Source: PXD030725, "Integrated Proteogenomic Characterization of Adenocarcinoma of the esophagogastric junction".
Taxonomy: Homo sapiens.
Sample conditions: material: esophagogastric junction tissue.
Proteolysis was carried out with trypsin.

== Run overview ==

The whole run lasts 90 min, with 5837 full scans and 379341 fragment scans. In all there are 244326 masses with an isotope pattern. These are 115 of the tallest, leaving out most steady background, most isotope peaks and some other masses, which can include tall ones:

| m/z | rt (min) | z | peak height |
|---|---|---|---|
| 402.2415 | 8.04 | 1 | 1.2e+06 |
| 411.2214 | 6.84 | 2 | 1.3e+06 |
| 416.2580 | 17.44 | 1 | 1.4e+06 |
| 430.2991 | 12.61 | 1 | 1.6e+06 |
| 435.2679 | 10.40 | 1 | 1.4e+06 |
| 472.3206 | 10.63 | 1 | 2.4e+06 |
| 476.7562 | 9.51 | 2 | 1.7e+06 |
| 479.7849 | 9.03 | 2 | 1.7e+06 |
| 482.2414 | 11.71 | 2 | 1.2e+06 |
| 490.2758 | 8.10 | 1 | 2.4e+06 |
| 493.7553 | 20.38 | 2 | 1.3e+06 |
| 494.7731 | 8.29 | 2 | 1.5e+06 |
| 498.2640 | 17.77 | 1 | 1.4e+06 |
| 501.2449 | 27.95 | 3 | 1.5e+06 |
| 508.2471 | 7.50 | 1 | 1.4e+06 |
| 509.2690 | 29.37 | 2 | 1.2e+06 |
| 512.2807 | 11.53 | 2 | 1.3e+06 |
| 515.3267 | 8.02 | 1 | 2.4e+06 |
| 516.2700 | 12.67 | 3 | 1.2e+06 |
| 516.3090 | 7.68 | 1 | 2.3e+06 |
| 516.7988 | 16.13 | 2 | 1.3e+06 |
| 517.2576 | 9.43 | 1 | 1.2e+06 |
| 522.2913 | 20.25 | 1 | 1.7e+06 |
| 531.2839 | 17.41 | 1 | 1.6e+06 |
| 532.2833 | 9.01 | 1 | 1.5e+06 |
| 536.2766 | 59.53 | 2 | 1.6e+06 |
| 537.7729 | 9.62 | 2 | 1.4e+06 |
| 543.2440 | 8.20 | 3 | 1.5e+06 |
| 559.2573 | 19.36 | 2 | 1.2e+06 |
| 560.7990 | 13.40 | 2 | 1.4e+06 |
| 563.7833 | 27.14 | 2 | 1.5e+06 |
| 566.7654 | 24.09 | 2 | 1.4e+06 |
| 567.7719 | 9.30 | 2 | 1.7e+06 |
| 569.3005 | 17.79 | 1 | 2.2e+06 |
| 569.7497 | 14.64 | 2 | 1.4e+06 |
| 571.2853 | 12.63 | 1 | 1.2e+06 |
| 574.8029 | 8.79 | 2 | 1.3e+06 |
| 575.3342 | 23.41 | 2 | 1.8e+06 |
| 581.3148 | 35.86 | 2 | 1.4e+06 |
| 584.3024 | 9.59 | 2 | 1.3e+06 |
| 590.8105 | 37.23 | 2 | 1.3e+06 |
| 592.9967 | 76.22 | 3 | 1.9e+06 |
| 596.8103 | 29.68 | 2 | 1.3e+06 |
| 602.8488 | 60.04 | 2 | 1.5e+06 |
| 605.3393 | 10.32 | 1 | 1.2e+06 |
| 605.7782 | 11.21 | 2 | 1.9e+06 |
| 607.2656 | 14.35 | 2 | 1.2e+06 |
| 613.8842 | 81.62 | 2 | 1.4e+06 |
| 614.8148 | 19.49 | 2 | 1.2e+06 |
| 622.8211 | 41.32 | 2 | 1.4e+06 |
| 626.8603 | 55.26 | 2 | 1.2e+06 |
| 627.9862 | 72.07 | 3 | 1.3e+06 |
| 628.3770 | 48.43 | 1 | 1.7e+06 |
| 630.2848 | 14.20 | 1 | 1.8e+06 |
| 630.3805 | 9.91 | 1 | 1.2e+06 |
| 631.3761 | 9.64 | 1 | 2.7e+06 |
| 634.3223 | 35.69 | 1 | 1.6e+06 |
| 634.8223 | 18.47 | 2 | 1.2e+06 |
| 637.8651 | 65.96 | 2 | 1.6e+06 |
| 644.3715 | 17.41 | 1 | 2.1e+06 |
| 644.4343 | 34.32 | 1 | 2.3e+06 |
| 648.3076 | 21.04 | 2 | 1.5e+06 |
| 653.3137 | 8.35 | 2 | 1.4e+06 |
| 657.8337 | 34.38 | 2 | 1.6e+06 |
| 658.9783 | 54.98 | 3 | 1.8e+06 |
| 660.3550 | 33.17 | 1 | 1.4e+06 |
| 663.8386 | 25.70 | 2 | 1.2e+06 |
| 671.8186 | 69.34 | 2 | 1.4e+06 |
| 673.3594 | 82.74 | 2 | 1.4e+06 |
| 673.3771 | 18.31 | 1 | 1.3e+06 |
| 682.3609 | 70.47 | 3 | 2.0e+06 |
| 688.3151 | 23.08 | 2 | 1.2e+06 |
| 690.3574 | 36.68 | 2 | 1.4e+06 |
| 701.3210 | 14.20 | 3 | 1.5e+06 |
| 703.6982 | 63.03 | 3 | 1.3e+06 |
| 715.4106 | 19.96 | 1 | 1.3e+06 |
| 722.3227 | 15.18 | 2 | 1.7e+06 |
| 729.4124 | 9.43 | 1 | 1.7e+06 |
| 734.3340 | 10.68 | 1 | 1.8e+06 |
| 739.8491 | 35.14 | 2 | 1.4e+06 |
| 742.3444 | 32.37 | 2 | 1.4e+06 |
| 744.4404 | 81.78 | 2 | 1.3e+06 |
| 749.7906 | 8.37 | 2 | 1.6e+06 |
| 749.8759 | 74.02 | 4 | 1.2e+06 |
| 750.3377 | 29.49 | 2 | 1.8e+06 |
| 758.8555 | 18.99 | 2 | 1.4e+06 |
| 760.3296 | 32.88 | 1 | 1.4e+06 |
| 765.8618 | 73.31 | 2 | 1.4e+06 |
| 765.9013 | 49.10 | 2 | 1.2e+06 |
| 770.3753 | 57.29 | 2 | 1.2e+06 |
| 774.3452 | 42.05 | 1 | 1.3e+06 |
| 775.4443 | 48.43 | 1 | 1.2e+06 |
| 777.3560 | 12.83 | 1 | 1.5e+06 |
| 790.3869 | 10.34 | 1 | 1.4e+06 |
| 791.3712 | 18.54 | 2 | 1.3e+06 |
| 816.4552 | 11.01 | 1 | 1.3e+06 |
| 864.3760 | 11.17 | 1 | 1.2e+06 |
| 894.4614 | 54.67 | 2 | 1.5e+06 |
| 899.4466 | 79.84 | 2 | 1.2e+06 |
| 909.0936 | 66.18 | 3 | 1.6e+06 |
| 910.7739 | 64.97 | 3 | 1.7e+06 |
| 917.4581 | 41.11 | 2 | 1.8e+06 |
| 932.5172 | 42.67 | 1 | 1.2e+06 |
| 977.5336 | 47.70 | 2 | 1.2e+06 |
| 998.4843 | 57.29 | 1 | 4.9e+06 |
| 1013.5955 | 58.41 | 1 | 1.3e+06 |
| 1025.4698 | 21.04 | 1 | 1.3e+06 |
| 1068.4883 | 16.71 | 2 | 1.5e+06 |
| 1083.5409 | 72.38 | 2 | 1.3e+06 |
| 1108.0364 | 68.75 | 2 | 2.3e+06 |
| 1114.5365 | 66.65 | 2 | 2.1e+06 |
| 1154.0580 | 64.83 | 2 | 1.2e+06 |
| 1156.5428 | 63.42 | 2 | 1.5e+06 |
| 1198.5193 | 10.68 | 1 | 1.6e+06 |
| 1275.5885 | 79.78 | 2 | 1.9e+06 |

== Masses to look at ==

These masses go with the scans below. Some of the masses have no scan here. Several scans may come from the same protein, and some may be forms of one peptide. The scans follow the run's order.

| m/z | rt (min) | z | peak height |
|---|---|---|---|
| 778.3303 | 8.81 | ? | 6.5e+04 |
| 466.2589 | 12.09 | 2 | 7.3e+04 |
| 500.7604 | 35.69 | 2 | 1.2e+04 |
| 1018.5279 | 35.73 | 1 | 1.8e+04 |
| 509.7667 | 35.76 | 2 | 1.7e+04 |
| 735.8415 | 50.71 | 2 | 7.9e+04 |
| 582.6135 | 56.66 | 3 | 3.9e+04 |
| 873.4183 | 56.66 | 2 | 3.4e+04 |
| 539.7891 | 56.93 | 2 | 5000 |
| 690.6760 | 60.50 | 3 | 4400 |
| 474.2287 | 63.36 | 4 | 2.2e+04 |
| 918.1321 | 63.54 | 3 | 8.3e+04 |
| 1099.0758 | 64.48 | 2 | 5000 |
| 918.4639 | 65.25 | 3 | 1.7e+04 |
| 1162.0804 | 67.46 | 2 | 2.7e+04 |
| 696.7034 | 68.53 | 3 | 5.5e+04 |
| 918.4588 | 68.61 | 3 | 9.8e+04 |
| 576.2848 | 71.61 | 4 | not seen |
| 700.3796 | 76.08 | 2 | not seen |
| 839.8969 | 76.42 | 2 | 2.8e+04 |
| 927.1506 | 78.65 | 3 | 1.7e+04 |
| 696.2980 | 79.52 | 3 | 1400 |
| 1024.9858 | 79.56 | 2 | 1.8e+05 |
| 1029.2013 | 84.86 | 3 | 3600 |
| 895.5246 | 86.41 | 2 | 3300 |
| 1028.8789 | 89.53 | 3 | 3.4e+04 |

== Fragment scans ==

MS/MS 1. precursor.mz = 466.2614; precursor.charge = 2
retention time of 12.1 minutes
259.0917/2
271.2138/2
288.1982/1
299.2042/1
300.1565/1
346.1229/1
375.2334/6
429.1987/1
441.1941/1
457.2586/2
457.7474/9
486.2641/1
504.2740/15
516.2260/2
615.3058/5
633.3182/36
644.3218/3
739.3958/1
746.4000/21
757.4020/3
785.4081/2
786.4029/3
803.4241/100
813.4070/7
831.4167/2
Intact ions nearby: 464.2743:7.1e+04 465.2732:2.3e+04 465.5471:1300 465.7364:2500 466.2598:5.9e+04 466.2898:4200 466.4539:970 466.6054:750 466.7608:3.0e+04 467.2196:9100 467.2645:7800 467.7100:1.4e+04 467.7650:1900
Match: KGIEESLR (prob. 0.99)
Fragment assignments: 259.0917 -> internal-EE; 271.2138 -> a(3); 288.1982 -> y(2); 299.2042 -> b(3); 346.1229 -> internal-EES; 375.2334 -> y(3); 429.1987 -> internal-GIEE; 457.2586 -> parent-H2O 2+; 457.7474 -> parent-NH3 2+; 486.2641 -> y(4)-H2O; 504.2740 -> y(4); 615.3058 -> y(5)-H2O; 633.3182 -> y(5); 644.3218 -> b(6); 739.3958 -> b(7)-H2O; 746.4000 -> y(6); 757.4020 -> b(7); 785.4081 -> y(7)-H2O; 786.4029 -> y(7)-NH3; 803.4241 -> y(7)

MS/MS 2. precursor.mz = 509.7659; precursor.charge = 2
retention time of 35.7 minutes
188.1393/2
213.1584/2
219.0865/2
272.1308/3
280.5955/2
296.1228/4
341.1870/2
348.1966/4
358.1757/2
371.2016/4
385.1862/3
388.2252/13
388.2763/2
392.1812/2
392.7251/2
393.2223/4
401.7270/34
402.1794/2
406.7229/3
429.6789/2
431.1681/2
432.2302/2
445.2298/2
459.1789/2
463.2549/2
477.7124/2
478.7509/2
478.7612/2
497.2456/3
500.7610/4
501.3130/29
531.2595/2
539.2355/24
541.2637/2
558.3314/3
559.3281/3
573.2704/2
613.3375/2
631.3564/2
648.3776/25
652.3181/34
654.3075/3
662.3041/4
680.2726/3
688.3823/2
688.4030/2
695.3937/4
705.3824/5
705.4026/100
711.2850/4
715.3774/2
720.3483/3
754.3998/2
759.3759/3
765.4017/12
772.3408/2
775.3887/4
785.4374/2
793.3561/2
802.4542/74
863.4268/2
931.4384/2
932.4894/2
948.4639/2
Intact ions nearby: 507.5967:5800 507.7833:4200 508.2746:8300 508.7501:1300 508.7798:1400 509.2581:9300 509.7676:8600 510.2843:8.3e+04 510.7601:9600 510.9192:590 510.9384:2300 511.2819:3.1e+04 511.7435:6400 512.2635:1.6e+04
Match: DTPGFIVNR (prob. 0.99)
Fragment assignments: 213.1584 -> internal-IV; 272.1308 -> y(2)-NH3; 296.1228 -> b(3)-H2O; 371.2016 -> y(3)-NH3; 388.2252 -> y(3); 393.2223 -> y(7)-NH3 2+; 401.7270 -> y(7) 2+; 500.7610 -> parent-H2O 2+; 501.3130 -> y(4); 631.3564 -> y(5)-NH3; 648.3776 -> y(5); 688.3823 -> y(6)-NH3; 705.4026 -> y(6); 785.4374 -> y(7)-NH3; 802.4542 -> y(7)

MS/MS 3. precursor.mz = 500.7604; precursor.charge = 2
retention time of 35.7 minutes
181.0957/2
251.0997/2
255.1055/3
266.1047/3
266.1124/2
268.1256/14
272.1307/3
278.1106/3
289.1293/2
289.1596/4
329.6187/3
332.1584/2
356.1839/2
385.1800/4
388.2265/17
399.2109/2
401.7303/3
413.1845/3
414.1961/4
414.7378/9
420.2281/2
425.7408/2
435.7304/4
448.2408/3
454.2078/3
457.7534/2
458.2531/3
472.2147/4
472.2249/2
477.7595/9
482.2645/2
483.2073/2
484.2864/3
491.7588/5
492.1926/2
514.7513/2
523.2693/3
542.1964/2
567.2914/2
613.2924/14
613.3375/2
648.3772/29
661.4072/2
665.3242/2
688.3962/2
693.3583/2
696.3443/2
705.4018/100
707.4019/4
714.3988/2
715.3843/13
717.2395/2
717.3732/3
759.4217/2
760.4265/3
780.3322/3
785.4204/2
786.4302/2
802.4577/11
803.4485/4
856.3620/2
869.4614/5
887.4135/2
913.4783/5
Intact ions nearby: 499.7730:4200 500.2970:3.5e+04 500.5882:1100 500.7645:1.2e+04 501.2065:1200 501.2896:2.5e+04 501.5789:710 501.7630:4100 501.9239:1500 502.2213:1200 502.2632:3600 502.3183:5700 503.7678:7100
Match: DT[Dehydrated]PGFIVNR (prob. 0.50); else D[Dehydrated]TPGFIVNR (prob. 0.40)
Fragment assignments for the leading candidate: 181.0957 -> internal-T[Dehydrated]P; 268.1256 -> a(3); 272.1307 -> y(2)-NH3; 278.1106 -> b(3)-H2O; 289.1596 -> y(2); 388.2265 -> y(3); 401.7303 -> y(7) 2+; 484.2864 -> y(4)-NH3; 491.7588 -> parent-H2O 2+; 613.2924 -> b(6); 648.3772 -> y(5); 705.4018 -> y(6); 785.4204 -> y(7)-NH3; 802.4577 -> y(7)

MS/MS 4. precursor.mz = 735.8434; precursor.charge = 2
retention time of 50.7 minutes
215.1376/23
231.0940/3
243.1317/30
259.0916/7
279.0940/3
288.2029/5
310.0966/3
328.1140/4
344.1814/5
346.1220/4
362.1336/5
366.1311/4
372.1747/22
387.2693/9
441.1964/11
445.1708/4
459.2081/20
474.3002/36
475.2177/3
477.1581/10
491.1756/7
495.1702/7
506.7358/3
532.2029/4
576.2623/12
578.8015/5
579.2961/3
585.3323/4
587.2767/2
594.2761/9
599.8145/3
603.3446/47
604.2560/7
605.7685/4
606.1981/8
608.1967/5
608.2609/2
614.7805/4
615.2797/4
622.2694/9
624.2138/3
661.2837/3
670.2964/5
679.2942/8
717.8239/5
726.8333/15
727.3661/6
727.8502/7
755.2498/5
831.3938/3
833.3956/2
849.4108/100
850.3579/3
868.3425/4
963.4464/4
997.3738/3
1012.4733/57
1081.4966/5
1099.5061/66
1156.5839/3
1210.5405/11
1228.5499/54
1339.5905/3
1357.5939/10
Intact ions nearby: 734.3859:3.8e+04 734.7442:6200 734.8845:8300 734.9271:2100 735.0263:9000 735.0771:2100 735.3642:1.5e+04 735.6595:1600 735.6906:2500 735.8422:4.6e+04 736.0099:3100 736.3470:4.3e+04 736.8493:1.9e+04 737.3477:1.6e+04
Match: LEESYDMESVLR (prob. 0.99)
Fragment assignments: 215.1376 -> a(2); 243.1317 -> b(2); 259.0916 -> internal-EE; 279.0940 -> internal-YD; 288.2029 -> y(2); 328.1140 -> internal-EES-H2O; 344.1814 -> a(3); 346.1220 -> internal-EES; 366.1311 -> internal-SYD; 372.1747 -> b(3); 387.2693 -> y(3); 441.1964 -> b(4)-H2O; 459.2081 -> b(4); 474.3002 -> y(4); 495.1702 -> internal-ESYD; 506.7358 -> y(8) 2+; 585.3323 -> y(5)-H2O; 594.2761 -> a(5); 603.3446 -> y(5); 604.2560 -> b(5)-H2O; 605.7685 -> y(10)-H2O 2+; 614.7805 -> y(10) 2+; 615.2797 -> y(10) 2+ M+1; 622.2694 -> b(5); 670.2964 -> y(11)-H2O 2+; 679.2942 -> y(11) 2+; 726.8333 -> parent-H2O 2+; 831.3938 -> y(7)-H2O; 849.4108 -> y(7); 868.3425 -> b(7); 997.3738 -> b(8); 1012.4733 -> y(8); 1081.4966 -> y(9)-H2O; 1099.5061 -> y(9); 1210.5405 -> y(10)-H2O; 1228.5499 -> y(10); 1339.5905 -> y(11)-H2O; 1357.5939 -> y(11)

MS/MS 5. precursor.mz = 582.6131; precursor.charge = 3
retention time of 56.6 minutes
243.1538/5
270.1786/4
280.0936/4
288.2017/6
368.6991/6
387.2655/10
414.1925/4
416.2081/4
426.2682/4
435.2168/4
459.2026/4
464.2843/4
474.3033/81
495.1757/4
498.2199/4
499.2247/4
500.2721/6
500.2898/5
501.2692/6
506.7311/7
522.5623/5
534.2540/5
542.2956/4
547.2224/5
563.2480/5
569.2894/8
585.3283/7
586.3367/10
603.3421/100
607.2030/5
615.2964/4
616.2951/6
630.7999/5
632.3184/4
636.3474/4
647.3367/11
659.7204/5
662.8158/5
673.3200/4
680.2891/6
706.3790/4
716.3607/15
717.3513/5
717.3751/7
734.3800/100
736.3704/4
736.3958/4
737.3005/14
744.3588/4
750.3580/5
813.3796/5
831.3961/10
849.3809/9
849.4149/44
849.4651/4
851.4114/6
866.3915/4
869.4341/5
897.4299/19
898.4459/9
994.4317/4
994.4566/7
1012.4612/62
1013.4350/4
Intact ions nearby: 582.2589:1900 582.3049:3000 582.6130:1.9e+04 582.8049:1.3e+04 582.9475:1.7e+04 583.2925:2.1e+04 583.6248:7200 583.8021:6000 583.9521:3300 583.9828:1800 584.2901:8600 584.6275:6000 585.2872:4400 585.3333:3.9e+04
Relative to scan 4, the neutral mass is about 275.15 Da heavier. Shared peaks include that scan's y(2), y(3), y(4), y(5) and y(7). Shifted by that mass: scan 4's b(5) to 897.4299 (b(7) here).
Match: FKLEESYDMESVLR (prob. 0.99)
Fragment assignments: 288.2017 -> y(2); 387.2655 -> y(3); 416.2081 -> y(7)-H2O 2+; 474.3033 -> y(4); 498.2199 -> b(8)-NH3 2+; 500.2721 -> internal-KLEE; 500.2898 -> b(4)-H2O; 501.2692 -> b(4)-NH3; 506.7311 -> b(8) 2+; 563.2480 -> b(9)-H2O 2+; 585.3283 -> y(5)-H2O; 603.3421 -> y(5); 647.3367 -> b(5); 680.2891 -> b(11) 2+; 716.3607 -> b(6)-H2O; 717.3513 -> b(6)-NH3; 734.3800 -> b(6); 831.3961 -> y(7)-H2O; 849.4149 -> y(7); 869.4341 -> a(7); 897.4299 -> b(7); 994.4566 -> b(8)-H2O; 1012.4612 -> b(8)

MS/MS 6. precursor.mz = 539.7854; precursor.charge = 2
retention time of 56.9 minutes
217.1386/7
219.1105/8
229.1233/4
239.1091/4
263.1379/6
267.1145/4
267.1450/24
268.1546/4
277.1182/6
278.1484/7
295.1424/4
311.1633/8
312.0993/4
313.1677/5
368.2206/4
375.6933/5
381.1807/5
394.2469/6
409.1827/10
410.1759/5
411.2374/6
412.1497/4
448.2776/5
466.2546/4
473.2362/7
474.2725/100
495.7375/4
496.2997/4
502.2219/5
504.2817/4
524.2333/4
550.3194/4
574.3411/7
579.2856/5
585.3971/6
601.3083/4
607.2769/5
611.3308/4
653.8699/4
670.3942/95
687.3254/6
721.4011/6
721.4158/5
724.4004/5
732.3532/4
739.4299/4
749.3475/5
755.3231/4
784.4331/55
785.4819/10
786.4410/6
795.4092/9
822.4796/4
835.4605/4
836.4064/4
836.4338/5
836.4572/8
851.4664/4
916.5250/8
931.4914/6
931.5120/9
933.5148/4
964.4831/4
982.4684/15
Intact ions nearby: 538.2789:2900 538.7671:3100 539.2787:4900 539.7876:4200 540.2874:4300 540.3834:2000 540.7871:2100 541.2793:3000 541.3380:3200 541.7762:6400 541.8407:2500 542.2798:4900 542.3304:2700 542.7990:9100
Match: FFNPVPVMK (prob. 0.95)
Fragment assignments: 229.1233 -> y(4)-NH3 2+; 267.1450 -> a(2); 278.1484 -> y(2); 295.1424 -> b(2); 409.1827 -> b(3); 466.2546 -> y(8) 2+; 474.2725 -> y(4); 670.3942 -> y(6); 784.4331 -> y(7); 931.5120 -> y(8)

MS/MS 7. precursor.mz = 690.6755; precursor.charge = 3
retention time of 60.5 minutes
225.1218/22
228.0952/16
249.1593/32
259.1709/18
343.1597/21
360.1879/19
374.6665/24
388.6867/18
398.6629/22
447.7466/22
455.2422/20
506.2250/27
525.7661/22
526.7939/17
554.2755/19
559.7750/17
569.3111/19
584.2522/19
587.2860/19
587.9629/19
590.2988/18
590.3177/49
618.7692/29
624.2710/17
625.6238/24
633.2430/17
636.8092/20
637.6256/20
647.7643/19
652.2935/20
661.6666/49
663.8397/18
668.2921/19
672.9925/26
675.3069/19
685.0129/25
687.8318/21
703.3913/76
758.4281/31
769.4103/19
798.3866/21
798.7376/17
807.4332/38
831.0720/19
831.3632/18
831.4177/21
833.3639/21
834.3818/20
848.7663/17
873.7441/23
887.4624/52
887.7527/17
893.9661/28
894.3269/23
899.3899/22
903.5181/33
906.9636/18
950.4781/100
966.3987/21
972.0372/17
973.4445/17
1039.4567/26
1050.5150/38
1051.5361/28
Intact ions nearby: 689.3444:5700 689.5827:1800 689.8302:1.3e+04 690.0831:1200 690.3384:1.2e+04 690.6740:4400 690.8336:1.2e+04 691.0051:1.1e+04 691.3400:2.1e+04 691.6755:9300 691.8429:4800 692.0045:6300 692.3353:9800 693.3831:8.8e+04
Match: [Delta:H(2)C(2)]-SGGGGDIHQGFQSLLTEVNK (prob. 0.35)
Fragment assignments: 228.0952 -> b(3); 343.1597 -> internal-EVN; 584.2522 -> b(12) 2+; 590.3177 -> y(5); 618.7692 -> b(13)-H2O 2+; 675.3069 -> b(14)-H2O 2+; 685.0129 -> parent-NH3 3+; 703.3913 -> y(6); 807.4332 -> y(14) 2+; 903.5181 -> y(8); 950.4781 -> y(18) 2+; 1039.4567 -> b(11)

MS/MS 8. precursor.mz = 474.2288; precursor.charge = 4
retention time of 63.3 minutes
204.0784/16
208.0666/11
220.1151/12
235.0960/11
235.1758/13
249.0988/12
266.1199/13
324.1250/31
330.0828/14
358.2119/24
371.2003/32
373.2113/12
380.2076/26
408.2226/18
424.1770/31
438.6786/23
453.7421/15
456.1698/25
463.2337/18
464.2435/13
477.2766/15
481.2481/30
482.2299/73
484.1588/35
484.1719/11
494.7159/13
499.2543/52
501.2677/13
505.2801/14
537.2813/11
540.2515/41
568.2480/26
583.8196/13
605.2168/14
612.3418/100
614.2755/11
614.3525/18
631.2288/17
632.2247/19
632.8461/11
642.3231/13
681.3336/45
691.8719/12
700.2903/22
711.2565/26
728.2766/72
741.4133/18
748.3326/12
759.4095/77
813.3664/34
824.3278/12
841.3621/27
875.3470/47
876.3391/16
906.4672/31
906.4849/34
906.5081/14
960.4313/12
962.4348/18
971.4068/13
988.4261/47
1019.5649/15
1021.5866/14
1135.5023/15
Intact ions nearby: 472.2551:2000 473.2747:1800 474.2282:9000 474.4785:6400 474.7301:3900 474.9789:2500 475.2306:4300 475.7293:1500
Match: FC[Carbamidomethyl]ADHPFLFFIQHSK (prob. 0.99)
Fragment assignments: 324.1250 -> internal-ADH; 358.2119 -> internal-PFL; 371.2003 -> y(3); 380.2076 -> y(6) 2+; 408.2226 -> internal-FLF; 453.7421 -> y(7) 2+; 481.2481 -> y(4)-H2O; 482.2299 -> y(4)-NH3; 484.1588 -> internal-C[Carbamidomethyl]ADH; 494.7159 -> b(8) 2+; 499.2543 -> y(4); 505.2801 -> internal-PFLF; 568.2480 -> b(9) 2+; 583.8196 -> y(9) 2+; 612.3418 -> y(5); 631.2288 -> b(5); 691.8719 -> y(11)-H2O 2+; 728.2766 -> b(6); 741.4133 -> y(6)-H2O; 759.4095 -> y(6); 875.3470 -> b(7); 906.4849 -> y(7); 960.4313 -> a(8); 988.4261 -> b(8); 1019.5649 -> y(8); 1135.5023 -> b(9)

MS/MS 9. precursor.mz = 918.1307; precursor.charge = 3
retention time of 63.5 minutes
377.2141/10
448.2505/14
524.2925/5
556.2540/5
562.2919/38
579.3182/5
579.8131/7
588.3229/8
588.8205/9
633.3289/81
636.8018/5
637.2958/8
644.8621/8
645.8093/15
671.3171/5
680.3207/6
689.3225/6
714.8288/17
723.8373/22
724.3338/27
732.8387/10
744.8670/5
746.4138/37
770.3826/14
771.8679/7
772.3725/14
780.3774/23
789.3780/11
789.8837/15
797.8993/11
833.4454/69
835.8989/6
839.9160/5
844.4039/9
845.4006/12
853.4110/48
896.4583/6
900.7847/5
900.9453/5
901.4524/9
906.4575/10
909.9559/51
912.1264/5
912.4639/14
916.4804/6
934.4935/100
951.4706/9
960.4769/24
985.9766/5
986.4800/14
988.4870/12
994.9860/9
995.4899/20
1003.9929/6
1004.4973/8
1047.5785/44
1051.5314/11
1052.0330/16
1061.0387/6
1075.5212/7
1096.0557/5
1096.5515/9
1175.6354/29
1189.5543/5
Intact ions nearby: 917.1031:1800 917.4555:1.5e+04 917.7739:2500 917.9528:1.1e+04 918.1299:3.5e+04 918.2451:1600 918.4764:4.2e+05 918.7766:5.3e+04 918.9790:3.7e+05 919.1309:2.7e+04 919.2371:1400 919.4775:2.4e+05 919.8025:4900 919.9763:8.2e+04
Match: FAAEHTIFASNTSSLQITSIANATTR (prob. 0.99)
Fragment assignments: 377.2141 -> y(3); 448.2505 -> y(4); 524.2925 -> y(10) 2+; 556.2540 -> b(5); 562.2919 -> y(5); 579.3182 -> y(11)-H2O 2+; 579.8131 -> y(11)-NH3 2+; 588.3229 -> y(11) 2+; 588.8205 -> y(11) 2+ M+1; 633.3289 -> y(6); 636.8018 -> b(12)-H2O 2+; 637.2958 -> b(12)-NH3 2+; 644.8621 -> y(12) 2+; 645.8093 -> b(12) 2+; 680.3207 -> b(13)-H2O 2+; 689.3225 -> b(13) 2+; 723.8373 -> b(14)-H2O 2+; 724.3338 -> b(14)-NH3 2+; 732.8387 -> b(14) 2+; 746.4138 -> y(7); 770.3826 -> b(7); 780.3774 -> b(15)-H2O 2+; 789.3780 -> b(15) 2+; 789.8837 -> b(15) 2+ M+1; 833.4454 -> y(8); 844.4039 -> b(16)-H2O 2+; 853.4110 -> b(16) 2+; 900.9453 -> b(17)-H2O 2+; 901.4524 -> b(17)-H2O 2+ M+1; 909.9559 -> b(17) 2+; 912.1264 -> parent-H2O 3+; 912.4639 -> parent-NH3 3+; 916.4804 -> y(9)-H2O; 934.4935 -> y(9); 951.4706 -> b(18)-H2O 2+; 960.4769 -> b(18) 2+; 988.4870 -> b(9); 994.9860 -> b(19)-H2O 2+; 995.4899 -> b(19)-H2O 2+ M+1; 1003.9929 -> b(19) 2+; 1004.4973 -> b(19) 2+ M+1; 1047.5785 -> y(10); 1051.5314 -> b(20)-H2O 2+; 1052.0330 -> b(20)-H2O 2+ M+1; 1075.5212 -> b(10); 1096.0557 -> b(21) 2+; 1096.5515 -> b(21) 2+ M+1; 1175.6354 -> y(11); 1189.5543 -> b(11)

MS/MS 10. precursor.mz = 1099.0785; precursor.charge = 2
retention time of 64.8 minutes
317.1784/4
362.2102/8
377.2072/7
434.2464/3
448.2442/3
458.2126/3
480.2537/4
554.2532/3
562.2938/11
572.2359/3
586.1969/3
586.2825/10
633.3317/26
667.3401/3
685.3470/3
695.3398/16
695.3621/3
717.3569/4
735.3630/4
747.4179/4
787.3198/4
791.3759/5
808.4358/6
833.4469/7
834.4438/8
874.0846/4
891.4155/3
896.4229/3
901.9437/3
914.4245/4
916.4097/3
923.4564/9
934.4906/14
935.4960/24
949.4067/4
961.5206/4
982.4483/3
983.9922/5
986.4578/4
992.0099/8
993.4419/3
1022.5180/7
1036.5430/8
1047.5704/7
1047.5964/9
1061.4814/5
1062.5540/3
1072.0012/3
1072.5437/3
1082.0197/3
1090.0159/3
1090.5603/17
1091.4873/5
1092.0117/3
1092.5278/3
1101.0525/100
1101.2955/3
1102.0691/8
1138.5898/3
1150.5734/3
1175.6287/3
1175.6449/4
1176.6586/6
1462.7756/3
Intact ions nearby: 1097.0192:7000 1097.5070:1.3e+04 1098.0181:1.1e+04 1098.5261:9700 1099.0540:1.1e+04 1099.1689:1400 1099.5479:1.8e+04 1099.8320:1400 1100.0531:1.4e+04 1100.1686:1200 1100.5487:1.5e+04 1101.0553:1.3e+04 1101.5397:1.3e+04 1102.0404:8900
Relative to scan 9, this peptide measures about 555.23 Da lighter. Recurring here: scan 9's y(3), y(4), y(5), y(6), y(8), y(9), y(10) and y(11).
Match: TIFASNTSSLQITSIANATTR (prob. 0.99)
Fragment assignments: 362.2102 -> b(3); 377.2072 -> y(3); 448.2442 -> y(4); 562.2938 -> y(5); 633.3317 -> y(6); 717.3569 -> b(7)-H2O; 735.3630 -> b(7); 833.4469 -> y(8); 891.4155 -> b(9)-H2O; 934.4906 -> y(9); 992.0099 -> y(19) 2+; 1022.5180 -> b(10); 1047.5704 -> y(10); 1090.5603 -> parent-NH3 2+; 1150.5734 -> b(11); 1175.6449 -> y(11); 1176.6586 -> y(11) M+1; 1462.7756 -> y(14)

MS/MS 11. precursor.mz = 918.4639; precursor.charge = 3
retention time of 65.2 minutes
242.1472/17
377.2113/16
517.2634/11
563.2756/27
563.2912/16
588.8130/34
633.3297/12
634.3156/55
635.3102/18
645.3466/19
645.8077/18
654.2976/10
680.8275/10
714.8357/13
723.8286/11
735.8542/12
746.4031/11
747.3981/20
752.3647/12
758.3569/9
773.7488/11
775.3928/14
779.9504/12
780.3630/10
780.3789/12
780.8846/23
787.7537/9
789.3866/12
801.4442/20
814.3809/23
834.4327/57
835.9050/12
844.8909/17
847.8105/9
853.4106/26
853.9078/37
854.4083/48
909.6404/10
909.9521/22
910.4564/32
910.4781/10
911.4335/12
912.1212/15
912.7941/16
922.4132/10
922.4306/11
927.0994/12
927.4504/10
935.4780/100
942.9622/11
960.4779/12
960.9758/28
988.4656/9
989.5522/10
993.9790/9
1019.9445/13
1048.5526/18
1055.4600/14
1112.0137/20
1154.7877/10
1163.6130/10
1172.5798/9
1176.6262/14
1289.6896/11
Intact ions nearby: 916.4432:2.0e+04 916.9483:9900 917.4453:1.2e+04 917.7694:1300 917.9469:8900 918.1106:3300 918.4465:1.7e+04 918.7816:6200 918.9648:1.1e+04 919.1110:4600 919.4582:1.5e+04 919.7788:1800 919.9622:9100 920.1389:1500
Relative to scan 9, this peptide measures about 1.00 Da heavier. Shared peaks include that scan's b(12) 2+, b(15) 2+, b(16) 2+, b(17) 2+, b(18) 2+ and y(3). Shifted by that mass: scan 9's y(6) to 634.3156, y(7) to 747.3981, y(8) to 834.4327, y(9) to 935.4780, y(11) to 1176.6262.
Match: FAAEHTIFASNTSSLQITSIAN[Deamidated]ATTR (prob. 0.85)
Fragment assignments: 242.1472 -> internal-LQ; 377.2113 -> y(3); 563.2756 -> y(5); 588.8130 -> y(11) 2+; 634.3156 -> y(6); 645.3466 -> y(12) 2+; 645.8077 -> b(12) 2+; 723.8286 -> b(14)-H2O 2+; 747.3981 -> y(7); 752.3647 -> b(7)-H2O; 780.3789 -> b(15)-H2O 2+; 789.3866 -> b(15) 2+; 834.4327 -> y(8); 844.8909 -> b(16)-NH3 2+; 853.4106 -> b(16) 2+; 853.9078 -> b(16) 2+ M+1; 854.4083 -> b(16) 2+ M+2; 909.9521 -> b(17) 2+; 910.4564 -> y(18)-NH3 2+; 912.7941 -> parent-NH3 3+; 935.4780 -> y(9); 960.4779 -> b(18) 2+; 1048.5526 -> y(10); 1176.6262 -> y(11); 1289.6896 -> y(12)

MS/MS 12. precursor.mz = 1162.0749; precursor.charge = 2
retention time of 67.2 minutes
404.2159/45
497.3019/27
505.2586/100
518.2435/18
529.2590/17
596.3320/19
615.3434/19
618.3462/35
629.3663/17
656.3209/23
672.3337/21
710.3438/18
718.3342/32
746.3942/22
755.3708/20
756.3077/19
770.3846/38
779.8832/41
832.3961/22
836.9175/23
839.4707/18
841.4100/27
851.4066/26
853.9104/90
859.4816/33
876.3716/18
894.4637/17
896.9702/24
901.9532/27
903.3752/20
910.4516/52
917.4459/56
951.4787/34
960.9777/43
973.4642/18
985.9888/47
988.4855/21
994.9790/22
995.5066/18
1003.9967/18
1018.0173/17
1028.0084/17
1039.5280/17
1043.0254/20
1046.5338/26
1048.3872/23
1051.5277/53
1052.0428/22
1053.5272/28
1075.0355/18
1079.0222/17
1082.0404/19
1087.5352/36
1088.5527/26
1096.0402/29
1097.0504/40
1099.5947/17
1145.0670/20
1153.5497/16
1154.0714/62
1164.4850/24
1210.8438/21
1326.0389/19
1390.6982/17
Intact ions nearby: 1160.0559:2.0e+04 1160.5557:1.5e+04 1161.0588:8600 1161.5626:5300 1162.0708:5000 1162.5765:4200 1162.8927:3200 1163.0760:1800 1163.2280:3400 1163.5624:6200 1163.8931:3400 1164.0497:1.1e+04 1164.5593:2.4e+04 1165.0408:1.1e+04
Relative to scan 9, the neutral mass is about 429.24 Da lighter. The peaks in common include that scan's b(7), b(9), b(19) 2+ and b(21) 2+. Moved by the same mass: that scan's y(8) to 404.2159 (y(4) here), y(9) to 505.2586 (y(5) here), y(10) to 618.3462 (y(6) here), y(11) to 746.3942 (y(7) here).
Match: FAAEHTIFASNTSSLQITSIAN (prob. 0.99)
Fragment assignments: 404.2159 -> y(4); 505.2586 -> y(5); 618.3462 -> y(6); 746.3942 -> y(7); 770.3846 -> b(7); 859.4816 -> y(8); 917.4459 -> b(8); 951.4787 -> b(18)-H2O 2+; 988.4855 -> b(9); 994.9790 -> b(19)-H2O 2+; 1003.9967 -> b(19) 2+; 1051.5277 -> b(20)-H2O 2+; 1052.0428 -> b(20)-NH3 2+; 1087.5352 -> b(21)-NH3 2+; 1088.5527 -> y(21) 2+; 1096.0402 -> b(21) 2+; 1153.5497 -> parent-NH3 2+

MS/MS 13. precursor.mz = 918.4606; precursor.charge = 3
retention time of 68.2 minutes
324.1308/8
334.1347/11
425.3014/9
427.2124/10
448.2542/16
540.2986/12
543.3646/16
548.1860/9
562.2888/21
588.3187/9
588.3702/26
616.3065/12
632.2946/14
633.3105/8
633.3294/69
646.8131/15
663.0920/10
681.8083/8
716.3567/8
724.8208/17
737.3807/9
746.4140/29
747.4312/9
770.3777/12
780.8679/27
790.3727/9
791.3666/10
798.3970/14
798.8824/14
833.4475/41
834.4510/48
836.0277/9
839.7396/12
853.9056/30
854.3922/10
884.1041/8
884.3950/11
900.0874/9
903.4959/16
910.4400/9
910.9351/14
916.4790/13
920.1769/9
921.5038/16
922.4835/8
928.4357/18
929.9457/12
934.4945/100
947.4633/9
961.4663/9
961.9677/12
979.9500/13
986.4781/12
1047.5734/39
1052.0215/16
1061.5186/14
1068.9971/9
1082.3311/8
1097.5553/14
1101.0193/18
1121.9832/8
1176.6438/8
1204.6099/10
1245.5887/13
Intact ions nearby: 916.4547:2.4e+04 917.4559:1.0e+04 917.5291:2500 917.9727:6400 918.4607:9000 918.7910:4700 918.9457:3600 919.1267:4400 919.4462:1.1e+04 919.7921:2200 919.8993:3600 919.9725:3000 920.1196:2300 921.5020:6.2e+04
Relative to scan 9, the neutral mass is about 0.99 Da heavier. Recurring here: that scan's y(4), y(5), y(6), y(7), y(8), y(9), y(10) and y(11) 2+. Moved by the same mass, divided by the ion's charge: that scan's b(16) 2+ to 853.9056, b(17) 2+ to 910.4400.
Match: FAAEHTIFASN[Deamidated]TSSLQITSIANATTR (prob. 0.75); else FAAEHTIFASNTSSLQ[Deamidated]ITSIANATTR (prob. 0.05)
Fragment assignments for the leading candidate: 448.2542 -> y(4); 562.2888 -> y(5); 588.3187 -> y(11) 2+; 616.3065 -> y(6)-NH3; 633.3294 -> y(6); 724.8208 -> b(14)-NH3 2+; 746.4140 -> y(7); 770.3777 -> b(7); 780.8679 -> b(15)-H2O 2+; 833.4475 -> y(8); 853.9056 -> b(16) 2+; 910.4400 -> b(17) 2+; 910.9351 -> b(17) 2+ M+1; 916.4790 -> y(9)-H2O; 934.4945 -> y(9); 1047.5734 -> y(10); 1052.0215 -> b(20)-H2O 2+

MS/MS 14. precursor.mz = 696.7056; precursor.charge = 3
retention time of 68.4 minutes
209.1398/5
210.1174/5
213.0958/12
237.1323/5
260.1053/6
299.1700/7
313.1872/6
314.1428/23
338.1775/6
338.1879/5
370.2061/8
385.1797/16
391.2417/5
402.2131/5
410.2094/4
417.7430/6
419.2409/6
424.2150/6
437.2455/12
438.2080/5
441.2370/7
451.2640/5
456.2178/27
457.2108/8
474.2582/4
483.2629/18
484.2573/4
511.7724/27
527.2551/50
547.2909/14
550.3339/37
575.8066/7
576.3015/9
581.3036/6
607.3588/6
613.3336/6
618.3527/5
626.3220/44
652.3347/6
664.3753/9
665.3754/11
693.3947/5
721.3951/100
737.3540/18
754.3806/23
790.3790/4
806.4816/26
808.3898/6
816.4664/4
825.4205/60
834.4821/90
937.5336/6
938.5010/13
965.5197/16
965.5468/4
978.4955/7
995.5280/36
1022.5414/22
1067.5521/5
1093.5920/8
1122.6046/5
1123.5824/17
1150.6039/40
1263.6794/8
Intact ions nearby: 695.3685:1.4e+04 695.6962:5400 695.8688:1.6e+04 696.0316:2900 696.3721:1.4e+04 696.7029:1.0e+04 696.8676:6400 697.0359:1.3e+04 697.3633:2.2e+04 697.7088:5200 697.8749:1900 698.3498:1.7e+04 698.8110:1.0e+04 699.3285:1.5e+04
Match: HVTVIGGGLMGAGIAQVAAATGH (prob. 0.99)
Fragment assignments: 209.1398 -> a(2); 213.0958 -> y(2); 237.1323 -> b(2); 260.1053 -> internal-MGA; 299.1700 -> internal-AQV; 313.1872 -> internal-IAQ; 314.1428 -> y(3); 338.1775 -> b(3); 370.2061 -> internal-GIAQ; 385.1797 -> y(4); 417.7430 -> b(9) 2+; 419.2409 -> b(4)-H2O; 437.2455 -> b(4); 438.2080 -> y(5)-H2O; 456.2178 -> y(5); 474.2582 -> b(10)-H2O 2+; 483.2629 -> b(10) 2+; 511.7724 -> b(11) 2+; 527.2551 -> y(6); 547.2909 -> b(12) 2+; 550.3339 -> b(5); 575.8066 -> b(13) 2+; 607.3588 -> b(6); 626.3220 -> y(7); 664.3753 -> b(7); 721.3951 -> b(8); 737.3540 -> y(8)-NH3; 754.3806 -> y(8); 806.4816 -> a(9); 808.3898 -> y(9)-NH3; 816.4664 -> b(9)-H2O; 825.4205 -> y(9); 834.4821 -> b(9); 938.5010 -> y(10); 965.5197 -> b(10); 978.4955 -> y(11)-NH3; 995.5280 -> y(11); 1022.5414 -> b(11); 1093.5920 -> b(12); 1122.6046 -> a(13); 1123.5824 -> y(13); 1150.6039 -> b(13); 1263.6794 -> b(14)

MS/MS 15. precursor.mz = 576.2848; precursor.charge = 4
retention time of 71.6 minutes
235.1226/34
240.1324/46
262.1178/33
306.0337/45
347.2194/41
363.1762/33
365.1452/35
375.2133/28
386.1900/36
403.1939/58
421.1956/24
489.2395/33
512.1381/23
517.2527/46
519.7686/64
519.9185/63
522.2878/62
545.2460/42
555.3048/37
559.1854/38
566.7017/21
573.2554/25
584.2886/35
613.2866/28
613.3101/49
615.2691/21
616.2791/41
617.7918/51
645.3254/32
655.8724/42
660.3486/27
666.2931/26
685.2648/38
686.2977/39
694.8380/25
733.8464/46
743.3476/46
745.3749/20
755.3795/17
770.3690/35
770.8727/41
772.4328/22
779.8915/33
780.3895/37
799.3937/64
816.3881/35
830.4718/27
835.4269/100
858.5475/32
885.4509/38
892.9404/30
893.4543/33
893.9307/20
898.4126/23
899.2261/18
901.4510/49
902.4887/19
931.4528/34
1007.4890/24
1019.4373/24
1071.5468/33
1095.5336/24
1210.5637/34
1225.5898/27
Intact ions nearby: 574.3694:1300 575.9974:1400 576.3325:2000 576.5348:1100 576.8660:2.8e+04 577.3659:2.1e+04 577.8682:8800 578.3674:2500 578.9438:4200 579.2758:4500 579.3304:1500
Match: EKYPDLANFWHELHFVEK (prob. 0.90)
Fragment assignments: 240.1324 -> b(2)-H2O; 403.1939 -> b(3)-H2O; 517.2527 -> internal-HELH; 519.7686 -> y(8) 2+; 522.2878 -> y(4); 615.2691 -> b(5)-H2O; 770.3690 -> y(12)-NH3 2+; 770.8727 -> y(12)-NH3 2+ M+1; 772.4328 -> y(6); 799.3937 -> b(7)-H2O; 835.4269 -> y(13) 2+; 892.9404 -> y(14) 2+; 931.4528 -> b(8)

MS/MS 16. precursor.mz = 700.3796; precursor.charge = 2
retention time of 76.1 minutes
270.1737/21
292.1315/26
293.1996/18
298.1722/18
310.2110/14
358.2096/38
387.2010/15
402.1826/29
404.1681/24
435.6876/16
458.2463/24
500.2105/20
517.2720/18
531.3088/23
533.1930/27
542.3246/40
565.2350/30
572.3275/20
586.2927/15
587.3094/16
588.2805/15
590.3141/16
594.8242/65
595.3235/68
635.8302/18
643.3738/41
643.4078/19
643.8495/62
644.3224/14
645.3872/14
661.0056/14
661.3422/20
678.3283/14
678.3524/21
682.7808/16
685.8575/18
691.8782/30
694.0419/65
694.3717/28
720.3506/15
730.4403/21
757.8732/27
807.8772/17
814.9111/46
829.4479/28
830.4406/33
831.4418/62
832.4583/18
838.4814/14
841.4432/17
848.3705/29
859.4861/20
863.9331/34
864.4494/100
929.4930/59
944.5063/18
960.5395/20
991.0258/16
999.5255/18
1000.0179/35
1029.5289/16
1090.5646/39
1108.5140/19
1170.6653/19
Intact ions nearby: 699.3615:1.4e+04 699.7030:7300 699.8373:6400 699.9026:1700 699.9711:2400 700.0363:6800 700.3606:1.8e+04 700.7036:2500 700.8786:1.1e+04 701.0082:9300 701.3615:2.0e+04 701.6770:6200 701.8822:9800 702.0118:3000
Match: LPVFNWTALKPN (prob. 0.99)
Fragment assignments: 310.2110 -> b(3); 358.2096 -> y(3); 542.3246 -> y(5); 595.3235 -> y(10) 2+; 643.3738 -> y(6); 643.8495 -> y(11) 2+; 644.3224 -> internal-PVFNW; 691.8782 -> parent-NH3 2+; 829.4479 -> y(7); 929.4930 -> b(8); 1090.5646 -> y(9); 1170.6653 -> b(10)

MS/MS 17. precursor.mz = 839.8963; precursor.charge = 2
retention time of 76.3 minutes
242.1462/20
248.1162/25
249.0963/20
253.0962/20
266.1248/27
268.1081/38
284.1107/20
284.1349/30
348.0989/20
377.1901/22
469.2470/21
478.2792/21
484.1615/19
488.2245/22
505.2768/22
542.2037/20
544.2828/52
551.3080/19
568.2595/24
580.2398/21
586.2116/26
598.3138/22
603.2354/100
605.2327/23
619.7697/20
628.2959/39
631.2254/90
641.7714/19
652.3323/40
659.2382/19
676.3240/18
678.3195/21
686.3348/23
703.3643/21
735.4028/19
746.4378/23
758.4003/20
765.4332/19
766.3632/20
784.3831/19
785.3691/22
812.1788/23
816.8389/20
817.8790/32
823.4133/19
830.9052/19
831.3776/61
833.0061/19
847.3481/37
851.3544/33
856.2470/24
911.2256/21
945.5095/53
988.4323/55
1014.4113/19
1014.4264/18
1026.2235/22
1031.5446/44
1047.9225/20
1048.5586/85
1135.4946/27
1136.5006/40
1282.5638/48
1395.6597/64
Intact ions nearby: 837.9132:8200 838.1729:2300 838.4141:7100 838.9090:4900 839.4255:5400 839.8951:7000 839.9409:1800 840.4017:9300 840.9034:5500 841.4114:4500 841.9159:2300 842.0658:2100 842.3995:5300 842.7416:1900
Against scan 8, the neutral mass is about 215.11 Da lighter. The peaks in common include that scan's b(5), b(8), b(9) and b(9) 2+.
Match: FC[Carbamidomethyl]ADHPFLFFIQH (prob. 0.99)
Fragment assignments: 266.1248 -> y(2)-H2O; 284.1349 -> y(2); 484.1615 -> internal-C[Carbamidomethyl]ADH; 505.2768 -> internal-PFLF; 544.2828 -> y(4); 568.2595 -> b(9) 2+; 603.2354 -> a(5); 631.2254 -> b(5); 686.3348 -> y(11) 2+; 765.4332 -> internal-PFLFFI; 766.3632 -> y(12) 2+; 830.9052 -> parent-H2O 2+; 831.3776 -> parent-NH3 2+; 988.4323 -> b(8); 1031.5446 -> y(8)-NH3; 1048.5586 -> y(8); 1135.4946 -> b(9); 1282.5638 -> b(10); 1395.6597 -> b(11)

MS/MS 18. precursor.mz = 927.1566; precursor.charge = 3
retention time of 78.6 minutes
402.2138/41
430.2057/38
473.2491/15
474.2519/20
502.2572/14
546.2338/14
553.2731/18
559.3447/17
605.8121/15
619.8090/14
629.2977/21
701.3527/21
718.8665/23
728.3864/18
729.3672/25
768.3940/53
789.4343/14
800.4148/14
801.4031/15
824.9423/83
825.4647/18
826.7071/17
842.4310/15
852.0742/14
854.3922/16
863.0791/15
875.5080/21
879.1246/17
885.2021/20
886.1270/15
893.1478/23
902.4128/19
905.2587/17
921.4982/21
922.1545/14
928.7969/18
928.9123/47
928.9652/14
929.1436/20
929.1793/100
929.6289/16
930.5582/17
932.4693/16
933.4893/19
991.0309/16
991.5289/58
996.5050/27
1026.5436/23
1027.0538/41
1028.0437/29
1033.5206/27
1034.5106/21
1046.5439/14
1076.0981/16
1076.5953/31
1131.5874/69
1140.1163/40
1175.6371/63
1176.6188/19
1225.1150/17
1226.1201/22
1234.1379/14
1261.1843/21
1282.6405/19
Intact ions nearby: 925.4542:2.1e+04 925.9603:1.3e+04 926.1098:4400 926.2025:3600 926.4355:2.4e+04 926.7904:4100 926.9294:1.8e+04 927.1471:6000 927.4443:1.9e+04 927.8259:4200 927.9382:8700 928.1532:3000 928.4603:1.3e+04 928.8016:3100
Match: MGAGIAQVAAATGHTVVLVDQTEDILAK (prob. 0.90)
Fragment assignments: 402.2138 -> a(5); 430.2057 -> b(5); 559.3447 -> y(5); 629.2977 -> b(7); 718.8665 -> b(16) 2+; 728.3864 -> b(8); 768.3940 -> b(17) 2+; 789.4343 -> y(7); 824.9423 -> b(18) 2+; 921.4982 -> parent-NH3 3+; 991.0309 -> y(19) 2+; 1026.5436 -> y(20) 2+; 1027.0538 -> y(20) 2+ M+1; 1046.5439 -> b(22) 2+; 1076.0981 -> y(21) 2+; 1076.5953 -> y(21) 2+ M+1; 1131.5874 -> y(10); 1140.1163 -> y(22) 2+; 1175.6371 -> y(23) 2+; 1225.1150 -> b(25) 2+

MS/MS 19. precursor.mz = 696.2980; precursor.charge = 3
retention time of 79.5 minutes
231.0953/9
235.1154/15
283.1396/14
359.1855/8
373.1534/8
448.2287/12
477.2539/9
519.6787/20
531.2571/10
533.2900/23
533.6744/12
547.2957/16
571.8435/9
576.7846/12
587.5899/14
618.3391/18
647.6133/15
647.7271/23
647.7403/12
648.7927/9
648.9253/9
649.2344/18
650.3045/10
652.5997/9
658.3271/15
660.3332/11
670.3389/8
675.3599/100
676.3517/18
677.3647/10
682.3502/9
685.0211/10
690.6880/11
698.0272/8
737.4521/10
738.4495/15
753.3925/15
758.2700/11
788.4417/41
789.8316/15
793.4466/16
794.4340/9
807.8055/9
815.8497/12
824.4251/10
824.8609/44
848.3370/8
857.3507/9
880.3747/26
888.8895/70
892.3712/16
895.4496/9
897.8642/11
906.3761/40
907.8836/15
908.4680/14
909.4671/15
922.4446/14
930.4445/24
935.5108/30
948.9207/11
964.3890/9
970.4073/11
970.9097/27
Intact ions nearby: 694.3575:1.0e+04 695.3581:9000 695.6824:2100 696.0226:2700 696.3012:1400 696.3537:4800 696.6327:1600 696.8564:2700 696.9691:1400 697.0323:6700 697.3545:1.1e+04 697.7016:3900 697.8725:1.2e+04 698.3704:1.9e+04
Match: FYQAEMEELDFISAVEK, carrying a calcium ion in place of two protons (+37.947 Da) at an undetermined site (prob. 0.40)
Fragment assignments: 283.1396 -> a(2); 533.2900 -> y(5); 793.4466 -> y(7); 815.8497 -> y(14)-H2O 2+; 824.8609 -> y(14) 2+; 880.3747 -> y(15)-NH3 2+; 888.8895 -> y(15) 2+; 908.4680 -> y(8); 909.4671 -> y(8) M+1; 970.4073 -> y(16) 2+

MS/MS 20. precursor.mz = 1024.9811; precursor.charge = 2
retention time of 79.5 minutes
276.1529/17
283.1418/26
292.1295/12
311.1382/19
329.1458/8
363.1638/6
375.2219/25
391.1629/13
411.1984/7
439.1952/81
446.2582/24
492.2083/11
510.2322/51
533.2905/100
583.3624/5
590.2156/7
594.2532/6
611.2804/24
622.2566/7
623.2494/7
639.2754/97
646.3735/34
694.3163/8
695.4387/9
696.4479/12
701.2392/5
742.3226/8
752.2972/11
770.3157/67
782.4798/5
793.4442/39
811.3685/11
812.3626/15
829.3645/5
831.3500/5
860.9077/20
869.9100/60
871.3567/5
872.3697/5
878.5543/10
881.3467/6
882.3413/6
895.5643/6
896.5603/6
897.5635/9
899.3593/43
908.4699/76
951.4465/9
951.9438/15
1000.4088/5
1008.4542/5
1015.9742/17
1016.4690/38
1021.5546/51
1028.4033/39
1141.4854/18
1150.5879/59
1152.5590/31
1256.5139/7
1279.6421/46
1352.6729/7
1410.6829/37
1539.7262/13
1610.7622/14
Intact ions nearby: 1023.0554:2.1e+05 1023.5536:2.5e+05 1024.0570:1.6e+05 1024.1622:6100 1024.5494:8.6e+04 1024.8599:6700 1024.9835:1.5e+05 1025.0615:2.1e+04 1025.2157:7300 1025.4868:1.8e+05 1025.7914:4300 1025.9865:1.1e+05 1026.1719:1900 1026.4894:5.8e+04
Match: FYQAEMEELDFISAVEK (prob. 0.99)
Fragment assignments: 276.1529 -> y(2); 283.1418 -> a(2); 292.1295 -> internal-YQ; 311.1382 -> b(2); 329.1458 -> internal-QAE; 363.1638 -> internal-YQA; 375.2219 -> y(3); 411.1984 -> a(3); 439.1952 -> b(3); 446.2582 -> y(4); 492.2083 -> internal-YQAE; 510.2322 -> b(4); 533.2905 -> y(5); 611.2804 -> a(5); 622.2566 -> b(5)-NH3; 639.2754 -> b(5); 646.3735 -> y(6); 742.3226 -> a(6); 752.2972 -> b(6)-H2O; 770.3157 -> b(6); 793.4442 -> y(7); 860.9077 -> y(15)-H2O 2+; 869.9100 -> y(15) 2+; 881.3467 -> b(7)-H2O; 882.3413 -> b(7)-NH3; 899.3593 -> b(7); 908.4699 -> y(8); 951.4465 -> y(16) 2+; 951.9438 -> y(16) 2+ M+1; 1000.4088 -> a(8); 1015.9742 -> parent-H2O 2+; 1016.4690 -> parent-NH3 2+; 1021.5546 -> y(9); 1028.4033 -> b(8); 1141.4854 -> b(9); 1150.5879 -> y(10); 1256.5139 -> b(10); 1279.6421 -> y(11); 1410.6829 -> y(12); 1539.7262 -> y(13); 1610.7622 -> y(14)

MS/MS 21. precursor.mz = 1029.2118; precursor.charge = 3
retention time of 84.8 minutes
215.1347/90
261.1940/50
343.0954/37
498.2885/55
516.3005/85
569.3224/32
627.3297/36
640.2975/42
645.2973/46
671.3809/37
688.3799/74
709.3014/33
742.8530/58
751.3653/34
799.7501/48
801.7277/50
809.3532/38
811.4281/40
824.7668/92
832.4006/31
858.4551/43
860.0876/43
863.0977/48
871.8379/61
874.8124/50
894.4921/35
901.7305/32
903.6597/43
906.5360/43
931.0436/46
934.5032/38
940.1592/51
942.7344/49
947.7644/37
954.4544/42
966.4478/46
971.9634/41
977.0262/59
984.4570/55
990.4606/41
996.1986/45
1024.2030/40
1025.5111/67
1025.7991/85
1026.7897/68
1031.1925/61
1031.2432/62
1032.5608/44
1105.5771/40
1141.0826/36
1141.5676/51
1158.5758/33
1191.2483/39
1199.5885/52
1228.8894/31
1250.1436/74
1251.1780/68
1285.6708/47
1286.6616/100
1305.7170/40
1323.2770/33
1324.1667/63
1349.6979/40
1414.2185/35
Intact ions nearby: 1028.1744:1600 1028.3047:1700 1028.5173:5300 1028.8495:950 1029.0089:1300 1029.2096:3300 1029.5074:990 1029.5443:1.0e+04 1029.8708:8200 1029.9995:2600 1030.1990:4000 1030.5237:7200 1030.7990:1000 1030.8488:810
Match: unidentified

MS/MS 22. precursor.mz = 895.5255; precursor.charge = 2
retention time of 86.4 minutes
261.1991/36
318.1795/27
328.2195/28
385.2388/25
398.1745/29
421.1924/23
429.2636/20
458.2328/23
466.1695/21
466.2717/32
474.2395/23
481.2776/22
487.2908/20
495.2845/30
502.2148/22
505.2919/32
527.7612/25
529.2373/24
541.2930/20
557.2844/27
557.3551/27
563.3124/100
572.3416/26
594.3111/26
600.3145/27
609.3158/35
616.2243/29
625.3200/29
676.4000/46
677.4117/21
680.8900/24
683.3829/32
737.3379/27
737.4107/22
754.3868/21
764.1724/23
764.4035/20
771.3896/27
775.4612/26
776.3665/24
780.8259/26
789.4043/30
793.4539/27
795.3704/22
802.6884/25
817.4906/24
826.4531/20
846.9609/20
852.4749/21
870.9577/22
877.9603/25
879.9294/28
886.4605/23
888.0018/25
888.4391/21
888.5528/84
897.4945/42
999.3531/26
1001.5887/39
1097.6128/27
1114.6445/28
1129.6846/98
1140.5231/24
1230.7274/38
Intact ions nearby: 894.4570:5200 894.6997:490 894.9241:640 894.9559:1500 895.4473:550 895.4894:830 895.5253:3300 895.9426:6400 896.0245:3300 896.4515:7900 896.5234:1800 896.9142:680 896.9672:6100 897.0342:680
Match: IGEIFTQILVLPYVGK (prob. 0.99)
Fragment assignments: 466.2717 -> y(4); 563.3124 -> y(5); 676.4000 -> y(6); 680.8900 -> y(12)-NH3 2+; 771.3896 -> b(7)-H2O; 775.4612 -> y(7); 789.4043 -> b(7); 888.5528 -> y(8); 1097.6128 -> b(10)-NH3; 1114.6445 -> b(10); 1129.6846 -> y(10); 1230.7274 -> y(11)

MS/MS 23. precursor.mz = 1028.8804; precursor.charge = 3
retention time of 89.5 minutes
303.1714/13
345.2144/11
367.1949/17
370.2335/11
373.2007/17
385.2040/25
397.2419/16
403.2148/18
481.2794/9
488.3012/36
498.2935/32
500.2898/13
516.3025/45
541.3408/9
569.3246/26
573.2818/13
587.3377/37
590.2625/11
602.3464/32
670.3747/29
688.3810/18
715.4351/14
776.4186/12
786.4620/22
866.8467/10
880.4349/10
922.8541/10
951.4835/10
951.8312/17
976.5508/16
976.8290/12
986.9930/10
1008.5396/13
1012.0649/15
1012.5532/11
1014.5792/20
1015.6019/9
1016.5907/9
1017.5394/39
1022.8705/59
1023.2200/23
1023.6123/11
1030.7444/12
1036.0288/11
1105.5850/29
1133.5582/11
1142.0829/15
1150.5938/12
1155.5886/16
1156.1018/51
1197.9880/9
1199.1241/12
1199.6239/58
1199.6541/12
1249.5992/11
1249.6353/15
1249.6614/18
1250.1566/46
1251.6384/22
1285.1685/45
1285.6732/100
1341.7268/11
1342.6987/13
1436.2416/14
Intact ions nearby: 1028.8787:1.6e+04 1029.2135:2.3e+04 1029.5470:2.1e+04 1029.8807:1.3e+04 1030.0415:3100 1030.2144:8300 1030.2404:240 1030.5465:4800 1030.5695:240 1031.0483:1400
Match: TLSTIATSTDAASVVHSTDLVVEAIVENLK (prob. 0.90)
Fragment assignments: 385.2040 -> b(4)-H2O; 403.2148 -> b(4); 498.2935 -> b(5)-H2O; 516.3025 -> b(5); 569.3246 -> b(6)-H2O; 587.3377 -> b(6); 602.3464 -> y(5); 670.3747 -> b(7)-H2O; 688.3810 -> b(7); 715.4351 -> y(6); 786.4620 -> y(7); 976.5508 -> y(18) 2+; 1012.0649 -> y(19) 2+; 1014.5792 -> y(9); 1022.8705 -> parent-H2O 3+; 1023.2200 -> parent-NH3 3+; 1036.0288 -> b(21) 2+; 1133.5582 -> b(12); 1199.1241 -> y(23) 2+; 1249.6614 -> y(24) 2+; 1250.1566 -> y(24) 2+ M+1; 1285.1685 -> y(25) 2+; 1285.6732 -> y(25) 2+ M+1; 1341.7268 -> y(26) 2+

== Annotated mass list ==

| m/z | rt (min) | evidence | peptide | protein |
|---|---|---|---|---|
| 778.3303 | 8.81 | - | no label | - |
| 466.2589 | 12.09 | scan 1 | KGIEESLR | HADH |
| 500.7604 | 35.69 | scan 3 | DT[Dehydrated]PGFIVNR (site uncertain) | HADH |
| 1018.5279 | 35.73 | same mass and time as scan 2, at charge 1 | DTPGFIVNR | HADH |
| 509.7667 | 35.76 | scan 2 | DTPGFIVNR | HADH |
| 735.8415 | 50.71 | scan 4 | LEESYDMESVLR | SERPINB6 |
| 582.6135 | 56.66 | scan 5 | FKLEESYDMESVLR | SERPINB6 |
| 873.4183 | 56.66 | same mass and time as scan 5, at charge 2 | FKLEESYDMESVLR | SERPINB6 |
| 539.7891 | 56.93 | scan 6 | FFNPVPVMK | HADH |
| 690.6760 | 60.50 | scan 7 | [Delta:H(2)C(2)]-SGGGGDIHQGFQSLLTEVNK (only a guess) | SERPINB6, if the peptide is right |
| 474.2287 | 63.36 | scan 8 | FC[Carbamidomethyl]ADHPFLFFIQHSK | SERPINB6 |
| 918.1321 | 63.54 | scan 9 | FAAEHTIFASNTSSLQITSIANATTR | HADH |
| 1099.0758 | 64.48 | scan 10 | TIFASNTSSLQITSIANATTR | HADH |
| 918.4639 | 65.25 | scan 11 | FAAEHTIFASNTSSLQITSIAN[Deamidated]ATTR | HADH |
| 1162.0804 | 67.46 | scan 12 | FAAEHTIFASNTSSLQITSIAN | HADH |
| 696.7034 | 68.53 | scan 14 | HVTVIGGGLMGAGIAQVAAATGH | HADH |
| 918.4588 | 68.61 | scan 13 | FAAEHTIFASN[Deamidated]TSSLQITSIANATTR (uncertain) | HADH, if the peptide is right |
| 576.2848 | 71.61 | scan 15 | EKYPDLANFWHELHFVEK | FMNL3 |
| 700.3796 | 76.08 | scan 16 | LPVFNWTALKPN | FMNL3 |
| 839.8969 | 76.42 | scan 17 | FC[Carbamidomethyl]ADHPFLFFIQH | SERPINB6 |
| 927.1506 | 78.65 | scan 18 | MGAGIAQVAAATGHTVVLVDQTEDILAK | HADH |
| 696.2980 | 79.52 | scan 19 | FYQAEMEELDFISAVEK + a calcium ion in place of two protons (+37.947 Da) (site open) (only a guess) | SERPINB6, if the peptide is right |
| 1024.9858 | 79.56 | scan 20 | FYQAEMEELDFISAVEK | SERPINB6 |
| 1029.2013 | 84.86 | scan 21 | no label | - |
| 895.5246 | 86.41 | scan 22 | IGEIFTQILVLPYVGK | SERPINB6 |
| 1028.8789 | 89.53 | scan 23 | TLSTIATSTDAASVVHSTDLVVEAIVENLK | HADH |

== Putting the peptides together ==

- Scans 1, 2, 3, 6, 9, 10, 11, 12, 14, 18 and 23: 9 peptides of Hydroxyacyl-coenzyme A dehydrogenase, mitochondrial (HADH, Q16836). These scans cover residues 29-65, 68-75, 96-125, 137-162, 171-179 and 213-221 of its 314 residues. Scan 13 may belong here too.
- Scans 4, 5, 8, 17, 20 and 22: 6 peptides of Serpin B6 (SERPINB6, P35237). These scans cover residues 113-129, 211-226, 274-287 and 349-363 of its 376 residues. Scans 7 and 19 may belong here too.
- Scans 15 and 16: 2 peptides of Formin-like protein 3 (FMNL3, Q8IVF7). These scans cover residues 571-582 and 818-835 of its 1028 residues.